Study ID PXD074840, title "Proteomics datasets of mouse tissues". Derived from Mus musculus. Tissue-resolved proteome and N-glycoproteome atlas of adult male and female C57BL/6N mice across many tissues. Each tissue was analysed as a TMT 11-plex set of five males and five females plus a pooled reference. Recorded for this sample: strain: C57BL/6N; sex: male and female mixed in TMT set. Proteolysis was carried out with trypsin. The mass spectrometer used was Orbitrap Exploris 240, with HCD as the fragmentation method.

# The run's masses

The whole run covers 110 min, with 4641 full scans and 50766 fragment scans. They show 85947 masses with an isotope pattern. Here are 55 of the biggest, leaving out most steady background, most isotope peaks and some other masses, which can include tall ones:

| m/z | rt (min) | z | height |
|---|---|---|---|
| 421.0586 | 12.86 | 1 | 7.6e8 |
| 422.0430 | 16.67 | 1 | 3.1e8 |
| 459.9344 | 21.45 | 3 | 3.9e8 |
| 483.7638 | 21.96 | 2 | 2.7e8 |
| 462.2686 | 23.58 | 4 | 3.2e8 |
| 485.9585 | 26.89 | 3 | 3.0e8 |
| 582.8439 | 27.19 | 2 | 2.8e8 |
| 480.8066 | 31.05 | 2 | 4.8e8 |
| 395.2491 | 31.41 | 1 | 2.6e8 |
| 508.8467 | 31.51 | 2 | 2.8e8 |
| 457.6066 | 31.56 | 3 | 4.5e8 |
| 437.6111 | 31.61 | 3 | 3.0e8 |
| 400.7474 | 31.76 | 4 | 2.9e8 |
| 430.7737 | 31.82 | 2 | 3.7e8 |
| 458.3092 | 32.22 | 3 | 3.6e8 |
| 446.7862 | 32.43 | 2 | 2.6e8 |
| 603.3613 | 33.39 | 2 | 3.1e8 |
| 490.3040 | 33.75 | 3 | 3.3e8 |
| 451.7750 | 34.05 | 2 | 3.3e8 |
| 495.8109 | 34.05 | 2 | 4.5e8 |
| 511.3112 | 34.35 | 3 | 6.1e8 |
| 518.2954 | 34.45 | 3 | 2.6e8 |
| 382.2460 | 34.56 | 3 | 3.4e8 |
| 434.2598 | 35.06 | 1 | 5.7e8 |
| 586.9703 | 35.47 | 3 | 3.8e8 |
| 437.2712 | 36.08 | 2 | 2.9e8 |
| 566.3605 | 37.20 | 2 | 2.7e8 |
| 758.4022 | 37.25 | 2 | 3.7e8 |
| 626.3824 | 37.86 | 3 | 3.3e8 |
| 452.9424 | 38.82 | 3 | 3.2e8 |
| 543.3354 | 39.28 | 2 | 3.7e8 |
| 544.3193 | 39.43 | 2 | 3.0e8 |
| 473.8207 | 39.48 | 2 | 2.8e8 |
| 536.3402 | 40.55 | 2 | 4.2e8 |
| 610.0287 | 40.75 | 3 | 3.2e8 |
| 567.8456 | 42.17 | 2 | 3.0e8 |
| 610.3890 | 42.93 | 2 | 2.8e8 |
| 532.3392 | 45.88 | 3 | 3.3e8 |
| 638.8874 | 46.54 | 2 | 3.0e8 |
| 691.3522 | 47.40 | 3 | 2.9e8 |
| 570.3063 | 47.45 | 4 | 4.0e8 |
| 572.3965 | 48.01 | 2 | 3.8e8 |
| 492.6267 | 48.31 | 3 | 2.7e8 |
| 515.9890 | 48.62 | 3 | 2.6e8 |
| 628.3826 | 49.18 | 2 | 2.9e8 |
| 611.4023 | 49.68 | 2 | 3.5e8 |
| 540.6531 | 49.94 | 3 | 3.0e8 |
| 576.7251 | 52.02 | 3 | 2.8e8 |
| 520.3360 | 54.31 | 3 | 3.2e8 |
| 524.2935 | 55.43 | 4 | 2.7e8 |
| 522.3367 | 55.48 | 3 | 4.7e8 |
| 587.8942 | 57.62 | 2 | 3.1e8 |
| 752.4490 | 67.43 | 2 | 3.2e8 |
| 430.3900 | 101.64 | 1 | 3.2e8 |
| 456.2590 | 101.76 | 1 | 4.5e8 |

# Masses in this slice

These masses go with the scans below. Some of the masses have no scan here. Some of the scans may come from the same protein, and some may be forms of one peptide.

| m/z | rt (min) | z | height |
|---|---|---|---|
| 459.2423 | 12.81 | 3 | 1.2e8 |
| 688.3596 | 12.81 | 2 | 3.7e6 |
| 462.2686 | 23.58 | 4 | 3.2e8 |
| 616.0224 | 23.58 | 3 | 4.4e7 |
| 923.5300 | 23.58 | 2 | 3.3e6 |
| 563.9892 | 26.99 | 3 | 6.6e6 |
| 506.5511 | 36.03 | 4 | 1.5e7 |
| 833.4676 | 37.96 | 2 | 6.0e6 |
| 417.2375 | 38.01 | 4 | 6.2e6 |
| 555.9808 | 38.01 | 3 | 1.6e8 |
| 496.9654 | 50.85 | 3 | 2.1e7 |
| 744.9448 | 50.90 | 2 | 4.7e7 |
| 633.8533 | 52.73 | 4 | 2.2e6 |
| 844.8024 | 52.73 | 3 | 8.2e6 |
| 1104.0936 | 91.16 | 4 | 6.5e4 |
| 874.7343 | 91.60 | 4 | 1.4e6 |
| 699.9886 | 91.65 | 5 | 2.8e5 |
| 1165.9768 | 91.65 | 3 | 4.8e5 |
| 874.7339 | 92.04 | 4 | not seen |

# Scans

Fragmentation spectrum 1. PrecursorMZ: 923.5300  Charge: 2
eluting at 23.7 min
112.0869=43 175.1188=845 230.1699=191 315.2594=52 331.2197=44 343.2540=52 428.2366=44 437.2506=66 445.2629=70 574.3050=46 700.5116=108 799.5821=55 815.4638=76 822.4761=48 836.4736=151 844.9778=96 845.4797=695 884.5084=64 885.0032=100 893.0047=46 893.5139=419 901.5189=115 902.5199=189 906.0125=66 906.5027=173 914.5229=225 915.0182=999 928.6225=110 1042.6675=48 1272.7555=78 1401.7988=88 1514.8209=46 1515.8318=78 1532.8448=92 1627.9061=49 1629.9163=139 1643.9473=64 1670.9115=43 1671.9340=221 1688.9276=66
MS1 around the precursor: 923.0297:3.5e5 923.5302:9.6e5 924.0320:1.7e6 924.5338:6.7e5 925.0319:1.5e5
Fragment annotation: 175.1188 [y1+], 331.2197 [y2+], 445.2629 [y3+], 574.3050 [y4+], 343.2540 [b1+], 700.5116 [b2+], 799.5821 [b3+], 928.6225 [b4+], 1042.6675 [b5+], 1272.7555 [b7+], 1401.7988 [b8+], 1515.8318 [b9+], 1671.9340 [b10+], 836.4736 [b10++], 428.2366 [y3-NH3+], 315.2594 [a1+], 1643.9473 [a10+], 914.5229 [precursor-H2O++], 915.0182 [precursor-NH3++], 112.0869 [immonium R-NH3], 230.1699 [intact tag]
Peptide matches:
- (tmt)-IK(tmt)VENTEENRR (confidence 0.99)

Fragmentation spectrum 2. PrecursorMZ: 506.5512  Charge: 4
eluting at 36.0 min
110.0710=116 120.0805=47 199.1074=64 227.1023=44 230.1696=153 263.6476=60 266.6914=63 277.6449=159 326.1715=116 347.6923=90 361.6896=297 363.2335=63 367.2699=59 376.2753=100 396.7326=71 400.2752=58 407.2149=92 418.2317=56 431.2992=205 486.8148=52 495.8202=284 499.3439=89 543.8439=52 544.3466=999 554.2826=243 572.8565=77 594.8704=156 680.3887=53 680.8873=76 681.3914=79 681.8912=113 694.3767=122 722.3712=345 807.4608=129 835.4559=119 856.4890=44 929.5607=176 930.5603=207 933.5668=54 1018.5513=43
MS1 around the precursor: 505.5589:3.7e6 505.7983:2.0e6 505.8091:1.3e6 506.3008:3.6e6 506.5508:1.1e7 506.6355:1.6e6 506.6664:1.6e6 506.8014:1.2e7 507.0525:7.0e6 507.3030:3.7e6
Fragment annotation: 376.2753 [y1+], 367.2699 [y2++], 431.2992 [y3++], 495.8202 [y4++], 544.3466 [y5++], 363.2335 [y5+++], 594.8704 [y6++], 407.2149 [b3+], 554.2826 [b4+], 277.6449 [b4++], 326.1715 [b5++], 722.3712 [b6+], 361.6896 [b6++], 835.4559 [b7+], 418.2317 [b7++], 486.8148 [y4-H2O++], 694.3767 [a6+], 807.4608 [a7+], 199.1074 [internal TP], 227.1023 [internal PE], 110.0710 [immonium H], 120.0805 [immonium F], 230.1696 [intact tag]
Peptide matches:
- (ac)-AHRFPALTPEQK(tmt)K(tmt) (confidence 0.99)

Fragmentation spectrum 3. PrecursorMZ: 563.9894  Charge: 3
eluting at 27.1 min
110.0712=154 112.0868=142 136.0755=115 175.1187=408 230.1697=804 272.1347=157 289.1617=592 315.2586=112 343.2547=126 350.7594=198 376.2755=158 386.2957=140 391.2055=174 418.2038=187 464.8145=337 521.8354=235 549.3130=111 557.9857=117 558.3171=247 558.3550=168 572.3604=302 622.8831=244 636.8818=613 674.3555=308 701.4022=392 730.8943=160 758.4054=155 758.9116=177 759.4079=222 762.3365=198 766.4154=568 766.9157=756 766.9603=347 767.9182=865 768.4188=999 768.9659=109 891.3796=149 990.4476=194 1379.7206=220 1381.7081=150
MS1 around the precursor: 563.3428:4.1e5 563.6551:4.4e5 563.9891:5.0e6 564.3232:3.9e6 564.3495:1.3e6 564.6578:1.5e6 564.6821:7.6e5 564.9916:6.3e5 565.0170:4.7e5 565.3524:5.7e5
Relative to scan 1, the neutral mass is about 156.10 Da lighter. The peaks in common include that scan's b1+ and y1+. Shifted by that mass: scan 1's y3+ to 289.1617 (y2+ here), y4+ to 418.2038 (y3+ here).
Fragment annotation: 175.1187 [y1+], 289.1617 [y2+], 418.2038 [y3+], 762.3365 [y6+], 891.3796 [y7+], 990.4476 [y8+], 674.3555 [y9++], 343.2547 [b1+], 350.7594 [b2++], 464.8145 [b4++], 521.8354 [b5++], 572.3604 [b6++], 636.8818 [b7++], 701.4022 [b8++], 272.1347 [y2-NH3+], 315.2586 [a1+], 557.9857 [precursor-H2O+++], 558.3171 [precursor-NH3+++], 112.0868 [immonium R-NH3], 230.1697 [intact tag]
Peptide matches:
- (tmt)-IK(tmt)VENTEENR (confidence 0.99)

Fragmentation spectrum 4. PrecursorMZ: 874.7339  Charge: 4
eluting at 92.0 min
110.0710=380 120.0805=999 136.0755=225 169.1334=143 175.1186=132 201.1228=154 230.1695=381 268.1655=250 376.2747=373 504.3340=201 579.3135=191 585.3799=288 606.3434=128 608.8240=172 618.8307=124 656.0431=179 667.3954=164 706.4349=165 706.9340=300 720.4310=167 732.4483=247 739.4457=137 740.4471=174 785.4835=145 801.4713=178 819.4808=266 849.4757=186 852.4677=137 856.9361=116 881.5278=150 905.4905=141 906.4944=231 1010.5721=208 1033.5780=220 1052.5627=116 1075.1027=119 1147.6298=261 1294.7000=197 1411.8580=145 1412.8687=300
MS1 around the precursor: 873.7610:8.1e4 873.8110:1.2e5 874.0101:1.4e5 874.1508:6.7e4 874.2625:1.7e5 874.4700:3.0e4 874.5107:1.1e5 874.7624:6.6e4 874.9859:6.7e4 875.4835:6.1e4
Fragment annotation: 376.2747 [y1+], 504.3340 [y2+], 667.3954 [y3+], 881.5278 [y5+], 1010.5721 [y6+], 1294.7000 [y8+], 1075.1027 [y17++], 585.3799 [b3+], 732.4483 [b4+], 819.4808 [b5+], 1033.5780 [b7+], 801.4713 [b5-H2O+], 201.1228 [internal SI], 110.0710 [immonium H], 120.0805 [immonium F], 136.0755 [immonium Y], 230.1695 [intact tag]
Peptide matches:
- (tmt)-ELLFSVDNSISQSIGGVILFHETLYQK(tmt) (confidence 0.90)

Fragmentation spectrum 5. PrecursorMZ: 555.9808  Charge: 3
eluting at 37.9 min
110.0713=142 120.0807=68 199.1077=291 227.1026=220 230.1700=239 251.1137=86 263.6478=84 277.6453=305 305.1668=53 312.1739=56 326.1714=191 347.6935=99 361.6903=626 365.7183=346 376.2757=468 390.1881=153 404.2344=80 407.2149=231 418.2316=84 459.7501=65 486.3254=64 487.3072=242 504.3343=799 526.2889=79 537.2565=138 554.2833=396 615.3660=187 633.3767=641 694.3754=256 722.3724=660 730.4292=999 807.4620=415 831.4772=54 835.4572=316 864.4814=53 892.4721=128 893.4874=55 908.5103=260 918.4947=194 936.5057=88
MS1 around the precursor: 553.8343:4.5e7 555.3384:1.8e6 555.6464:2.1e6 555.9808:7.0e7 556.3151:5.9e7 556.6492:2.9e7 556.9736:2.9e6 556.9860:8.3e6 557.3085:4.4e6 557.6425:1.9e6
Compared with scan 2, the neutral mass is about 357.26 Da lighter. The peaks in common include that scan's b4+, b4++, b5++, b6+, b6++, b7+, b7++ and y1+. Shifted by that mass, divided by the ion's charge: that scan's y5++ to 365.7183 (y4++ here).
Fragment annotation: 376.2757 [y1+], 504.3343 [y2+], 633.3767 [y3+], 730.4292 [y4+], 365.7183 [y4++], 831.4772 [y5+], 251.1137 [b2+], 407.2149 [b3+], 554.2833 [b4+], 277.6453 [b4++], 326.1714 [b5++], 722.3724 [b6+], 361.6903 [b6++], 835.4572 [b7+], 418.2316 [b7++], 936.5057 [b8+], 486.3254 [y2-H2O+], 487.3072 [y2-NH3+], 615.3660 [y3-H2O+], 390.1881 [b3-NH3+], 537.2565 [b4-NH3+], 918.4947 [b8-H2O+], 459.7501 [b8-H2O++], 526.2889 [a4+], 694.3754 [a6+], 807.4620 [a7+], 908.5103 [a8+], 199.1077 [internal TP], 227.1026 [internal PE], 110.0713 [immonium H], 120.0807 [immonium F], 230.1700 [intact tag]
Peptide matches:
- (ac)-AHRFPALTPEQK(tmt) (confidence 0.99)

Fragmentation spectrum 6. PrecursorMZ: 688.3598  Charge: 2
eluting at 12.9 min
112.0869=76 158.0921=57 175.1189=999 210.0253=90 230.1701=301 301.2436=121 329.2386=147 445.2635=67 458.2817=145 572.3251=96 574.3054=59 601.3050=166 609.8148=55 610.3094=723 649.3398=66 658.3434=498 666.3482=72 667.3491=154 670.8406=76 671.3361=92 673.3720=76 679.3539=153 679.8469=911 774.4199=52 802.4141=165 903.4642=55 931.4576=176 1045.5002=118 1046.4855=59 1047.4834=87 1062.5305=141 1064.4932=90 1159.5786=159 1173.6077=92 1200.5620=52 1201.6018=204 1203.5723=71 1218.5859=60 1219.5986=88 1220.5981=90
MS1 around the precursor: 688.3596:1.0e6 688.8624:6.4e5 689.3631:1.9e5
Relative to scan 1, the neutral mass is about 470.34 Da lighter. The peaks in common include scan 1's y1+, y3+ and y4+. Moved by the same mass: that scan's b3+ to 329.2386 (b1+ here), b4+ to 458.2817 (b2+ here), b5+ to 572.3251 (b3+ here), b7+ to 802.4141 (b5+ here), b8+ to 931.4576 (b6+ here).
Fragment annotation: 175.1189 [y1+], 445.2635 [y3+], 574.3054 [y4+], 1047.4834 [y8+], 329.2386 [b1+], 458.2817 [b2+], 572.3251 [b3+], 673.3720 [b4+], 802.4141 [b5+], 931.4576 [b6+], 1045.5002 [b7+], 1201.6018 [b8+], 601.3050 [b8++], 158.0921 [y1-NH3+], 301.2436 [a1+], 774.4199 [a5+], 903.4642 [a6+], 1173.6077 [a8+], 679.3539 [precursor-H2O++], 679.8469 [precursor-NH3++], 112.0869 [immonium R-NH3], 230.1701 [intact tag]
Peptide matches:
- (tmt)-VENTEENRR (confidence 0.99)

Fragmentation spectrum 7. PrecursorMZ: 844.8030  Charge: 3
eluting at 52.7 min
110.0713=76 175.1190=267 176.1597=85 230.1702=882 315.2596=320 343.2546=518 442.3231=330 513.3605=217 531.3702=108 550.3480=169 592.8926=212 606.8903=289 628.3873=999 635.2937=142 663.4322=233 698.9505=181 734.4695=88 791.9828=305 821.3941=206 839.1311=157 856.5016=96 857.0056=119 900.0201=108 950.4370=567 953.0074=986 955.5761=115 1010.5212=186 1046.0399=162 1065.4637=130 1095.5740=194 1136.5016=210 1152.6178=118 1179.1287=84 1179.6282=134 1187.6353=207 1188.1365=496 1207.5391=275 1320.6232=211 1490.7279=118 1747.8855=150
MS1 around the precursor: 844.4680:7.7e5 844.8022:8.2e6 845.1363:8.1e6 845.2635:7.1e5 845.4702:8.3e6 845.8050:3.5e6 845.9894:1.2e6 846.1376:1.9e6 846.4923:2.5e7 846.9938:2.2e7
Fragment annotation: 175.1190 [y1+], 635.2937 [y6+], 821.3941 [y8+], 950.4370 [y9+], 1065.4637 [y10+], 1136.5016 [y11+], 1207.5391 [y12+], 1320.6232 [y13+], 1490.7279 [y15+], 953.0074 [y17++], 1010.5212 [y18++], 1046.0399 [y19++], 1095.5740 [y20++], 343.2546 [b1+], 442.3231 [b2+], 513.3605 [b3+], 628.3873 [b4+], 550.3480 [b7++], 606.8903 [b8++], 663.4322 [b9++], 698.9505 [b10++], 734.4695 [b11++], 791.9828 [b12++], 856.5016 [b13++], 900.0201 [b14++], 315.2596 [a1+], 839.1311 [precursor-NH3+++], 230.1702 [intact tag], 857.0056 [b13++ M+1]
Peptide matches:
- (tmt)-IVAN(deam)GK(tmt)GILAADESVGTMGNR (confidence 0.99)

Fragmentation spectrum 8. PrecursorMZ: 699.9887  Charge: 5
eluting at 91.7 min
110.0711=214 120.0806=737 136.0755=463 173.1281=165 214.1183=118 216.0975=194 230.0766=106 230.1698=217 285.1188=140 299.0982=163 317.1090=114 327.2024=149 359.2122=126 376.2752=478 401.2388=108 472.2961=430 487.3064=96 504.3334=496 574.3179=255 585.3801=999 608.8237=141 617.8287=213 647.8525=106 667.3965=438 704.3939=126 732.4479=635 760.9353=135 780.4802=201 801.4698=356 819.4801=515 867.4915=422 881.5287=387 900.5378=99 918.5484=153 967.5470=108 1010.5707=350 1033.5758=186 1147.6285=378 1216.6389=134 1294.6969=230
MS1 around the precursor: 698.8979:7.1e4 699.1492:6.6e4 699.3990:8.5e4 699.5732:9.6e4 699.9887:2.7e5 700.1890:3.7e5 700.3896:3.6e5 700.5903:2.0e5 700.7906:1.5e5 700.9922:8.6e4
Same neutral mass as scan 4, in a different charge state and at about the same time. Recurring here: that scan's b5+, b7+, y1+, y2+, y3+, y5+, y6+ and y8+.
Fragment annotation: 376.2752 [y1+], 504.3334 [y2+], 667.3965 [y3+], 780.4802 [y4+], 881.5287 [y5+], 1010.5707 [y6+], 574.3179 [y7++], 1294.6969 [y8+], 647.8525 [y8++], 704.3939 [y9++], 760.9353 [y10++], 867.4915 [y13++], 967.5470 [y15++], 359.2122 [b1+], 472.2961 [b2+], 585.3801 [b3+], 732.4479 [b4+], 819.4801 [b5+], 918.5484 [b6+], 1033.5758 [b7+], 1147.6285 [b8+], 487.3064 [y2-NH3+], 801.4698 [b5-H2O+], 900.5378 [b6-H2O+], 1216.6389 [b9-H2O+], 214.1183 [internal GGV], 216.0975 [internal SQ], 230.0766 [internal DN], 299.0982 [internal DNS-H2O], 317.1090 [internal DNS], 327.2024 [internal IGGV], 110.0711 [immonium H], 120.0806 [immonium F], 136.0755 [immonium Y], 230.1698 [intact tag]
Peptide matches:
- (tmt)-ELLFSVDNSISQSIGGVILFHETLYQK(tmt) (confidence 0.99)

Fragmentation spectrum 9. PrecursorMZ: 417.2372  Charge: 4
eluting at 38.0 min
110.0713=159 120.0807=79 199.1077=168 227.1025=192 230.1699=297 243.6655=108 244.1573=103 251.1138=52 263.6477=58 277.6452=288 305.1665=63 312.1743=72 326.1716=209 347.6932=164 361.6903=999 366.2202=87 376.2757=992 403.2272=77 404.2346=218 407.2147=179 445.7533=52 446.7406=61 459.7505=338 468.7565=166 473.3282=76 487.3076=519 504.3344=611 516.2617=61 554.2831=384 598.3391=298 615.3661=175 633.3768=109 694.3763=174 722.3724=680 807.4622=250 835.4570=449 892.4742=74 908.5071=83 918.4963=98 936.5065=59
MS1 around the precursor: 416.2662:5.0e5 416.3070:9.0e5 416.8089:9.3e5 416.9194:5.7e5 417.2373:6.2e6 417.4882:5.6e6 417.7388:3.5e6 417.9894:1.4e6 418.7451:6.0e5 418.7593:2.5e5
Same neutral mass as scan 5, in a different charge state and at about the same time. Shared peaks include scan 5's b5++, b6+, b6++, b7+, b8+, y1+, y2+ and y3+.
Fragment annotation: 376.2757 [y1+], 504.3344 [y2+], 633.3768 [y3+], 251.1138 [b2+], 407.2147 [b3+], 554.2831 [b4+], 277.6452 [b4++], 326.1716 [b5++], 722.3724 [b6+], 361.6903 [b6++], 835.4570 [b7+], 936.5065 [b8+], 468.7565 [b8++], 487.3076 [y2-NH3+], 244.1573 [y2-NH3++], 615.3661 [y3-H2O+], 918.4963 [b8-H2O+], 459.7505 [b8-H2O++], 694.3763 [a6+], 807.4622 [a7+], 908.5071 [a8+], 199.1077 [internal TP], 227.1025 [internal PE], 110.0713 [immonium H], 120.0807 [immonium F], 230.1699 [intact tag]
Peptide matches:
- (ac)-AHRFPALTPEQK(tmt) (confidence 0.99)

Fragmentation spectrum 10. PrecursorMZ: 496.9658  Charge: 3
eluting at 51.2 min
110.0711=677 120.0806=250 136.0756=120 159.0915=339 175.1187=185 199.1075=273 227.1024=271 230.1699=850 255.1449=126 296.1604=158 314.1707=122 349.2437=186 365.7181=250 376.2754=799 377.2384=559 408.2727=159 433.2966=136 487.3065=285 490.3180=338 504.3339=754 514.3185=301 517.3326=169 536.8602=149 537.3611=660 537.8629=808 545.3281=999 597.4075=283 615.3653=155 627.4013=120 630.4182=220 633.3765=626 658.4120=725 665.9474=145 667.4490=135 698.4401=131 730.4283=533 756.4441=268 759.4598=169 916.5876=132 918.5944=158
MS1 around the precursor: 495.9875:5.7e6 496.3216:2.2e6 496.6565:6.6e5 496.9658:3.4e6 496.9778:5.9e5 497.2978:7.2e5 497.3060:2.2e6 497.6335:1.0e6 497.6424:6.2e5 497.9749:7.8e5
Compared with scan 9, the neutral mass is about 177.04 Da lighter. The peaks in common include scan 9's y1+, y2+ and y3+. Shifted by that mass: scan 9's b4+ to 377.2384 (b1+ here), b6+ to 545.3281 (b3+ here), b7+ to 658.4120 (b4+ here), b8+ to 759.4598 (b5+ here).
Fragment annotation: 376.2754 [y1+], 504.3339 [y2+], 633.3765 [y3+], 730.4283 [y4+], 365.7181 [y4++], 377.2384 [b1+], 545.3281 [b3+], 658.4120 [b4+], 759.4598 [b5+], 487.3065 [y2-NH3+], 615.3653 [y3-H2O+], 349.2437 [a1+], 517.3326 [a3+], 630.4182 [a4+], 199.1075 [internal TP], 227.1024 [internal PE], 120.0806 [immonium F], 230.1699 [intact tag]
Peptide matches:
- (tmt)-FPALTPEQK(tmt) (confidence 0.99)

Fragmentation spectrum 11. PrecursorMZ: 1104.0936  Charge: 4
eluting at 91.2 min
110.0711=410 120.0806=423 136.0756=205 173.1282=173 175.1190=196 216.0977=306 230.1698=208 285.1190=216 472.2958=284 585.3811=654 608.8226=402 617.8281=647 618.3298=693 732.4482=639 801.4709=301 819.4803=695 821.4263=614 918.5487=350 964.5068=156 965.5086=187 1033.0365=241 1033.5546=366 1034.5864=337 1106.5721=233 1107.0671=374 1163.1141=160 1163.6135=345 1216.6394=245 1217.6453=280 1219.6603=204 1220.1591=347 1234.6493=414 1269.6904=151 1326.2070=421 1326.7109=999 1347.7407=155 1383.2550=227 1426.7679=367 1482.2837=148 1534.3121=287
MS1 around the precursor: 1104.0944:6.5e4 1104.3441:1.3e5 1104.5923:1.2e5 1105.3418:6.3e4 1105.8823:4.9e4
Against scan 8, this peptide measures about 917.44 Da heavier. Recurring here: scan 8's b2+, b3+, b4+, b5+ and b6+. Shifted by that mass, divided by the ion's charge: scan 8's y7++ to 1033.0365 (y15++ here), y8++ to 1106.5721 (y16++ here), y9++ to 1163.1141 (y17++ here), y10++ to 1219.6603 (y18++ here), y13++ to 1326.2070 (y21++ here).
Fragment annotation: 175.1190 [y1+], 821.4263 [y7+], 964.5068 [y14++], 1033.0365 [y15++], 1106.5721 [y16++], 1163.1141 [y17++], 1219.6603 [y18++], 1326.2070 [y21++], 472.2958 [b2+], 585.3811 [b3+], 732.4482 [b4+], 819.4803 [b5+], 918.5487 [b6+], 1234.6493 [b9+], 1347.7407 [b10+], 801.4709 [b5-H2O+], 1216.6394 [b9-H2O+], 216.0977 [internal SQ], 110.0711 [immonium H], 120.0806 [immonium F], 136.0756 [immonium Y], 230.1698 [intact tag], 1107.0671 [y16++ M+1], 1163.6135 [y17++ M+1], 1217.6453 [b9-H2O+ M+1], 1220.1591 [y18++ M+1], 1326.7109 [y21++ M+1]
Peptide matches:
- (tmt)-ELLFSVDNSISQSIGGVILFHETLYQK(tmt)DSQGNLFR (confidence 0.90)

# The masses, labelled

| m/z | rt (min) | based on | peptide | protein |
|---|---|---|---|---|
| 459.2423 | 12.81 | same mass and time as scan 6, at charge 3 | (tmt)-VENTEENRR | Aldob (or a close relative) |
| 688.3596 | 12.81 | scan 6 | (tmt)-VENTEENRR | Aldob (or a close relative) |
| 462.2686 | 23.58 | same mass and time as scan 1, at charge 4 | (tmt)-IK(tmt)VENTEENRR | Aldob |
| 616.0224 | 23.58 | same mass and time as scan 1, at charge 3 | (tmt)-IK(tmt)VENTEENRR | Aldob |
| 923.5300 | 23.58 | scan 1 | (tmt)-IK(tmt)VENTEENRR | Aldob |
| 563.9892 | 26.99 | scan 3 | (tmt)-IK(tmt)VENTEENR | Aldob |
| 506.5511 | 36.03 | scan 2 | (ac)-AHRFPALTPEQK(tmt)K(tmt) | Aldob |
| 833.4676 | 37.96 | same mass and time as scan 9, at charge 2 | (ac)-AHRFPALTPEQK(tmt) | Aldob |
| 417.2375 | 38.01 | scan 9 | (ac)-AHRFPALTPEQK(tmt) | Aldob |
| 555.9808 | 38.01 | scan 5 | (ac)-AHRFPALTPEQK(tmt) | Aldob |
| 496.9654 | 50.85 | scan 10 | (tmt)-FPALTPEQK(tmt) | Aldob |
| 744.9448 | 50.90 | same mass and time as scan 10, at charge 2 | (tmt)-FPALTPEQK(tmt) | Aldob |
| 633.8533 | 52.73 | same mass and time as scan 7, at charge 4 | (tmt)-IVAN(deam)GK(tmt)GILAADESVGTMGNR | Aldob |
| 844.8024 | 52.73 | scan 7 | (tmt)-IVAN(deam)GK(tmt)GILAADESVGTMGNR | Aldob |
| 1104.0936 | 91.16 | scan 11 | (tmt)-ELLFSVDNSISQSIGGVILFHETLYQK(tmt)DSQGNLFR | Aldob |
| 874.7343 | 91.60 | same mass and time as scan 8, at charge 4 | (tmt)-ELLFSVDNSISQSIGGVILFHETLYQK(tmt) | Aldob |
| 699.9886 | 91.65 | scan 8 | (tmt)-ELLFSVDNSISQSIGGVILFHETLYQK(tmt) | Aldob |
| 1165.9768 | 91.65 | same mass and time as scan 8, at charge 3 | (tmt)-ELLFSVDNSISQSIGGVILFHETLYQK(tmt) | Aldob |
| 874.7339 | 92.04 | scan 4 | (tmt)-ELLFSVDNSISQSIGGVILFHETLYQK(tmt) | Aldob |

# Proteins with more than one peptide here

- Scans 1, 2, 3, 4, 5, 6, 7, 8, 9, 10 and 11: 9 peptides of Fructose-bisphosphate aldolase B (Aldob, Q91Y97). These scans cover residues 2-14, 23-43, 47-57 and 61-95 of its 364 residues. 1 of the peptides could also come from a close relative.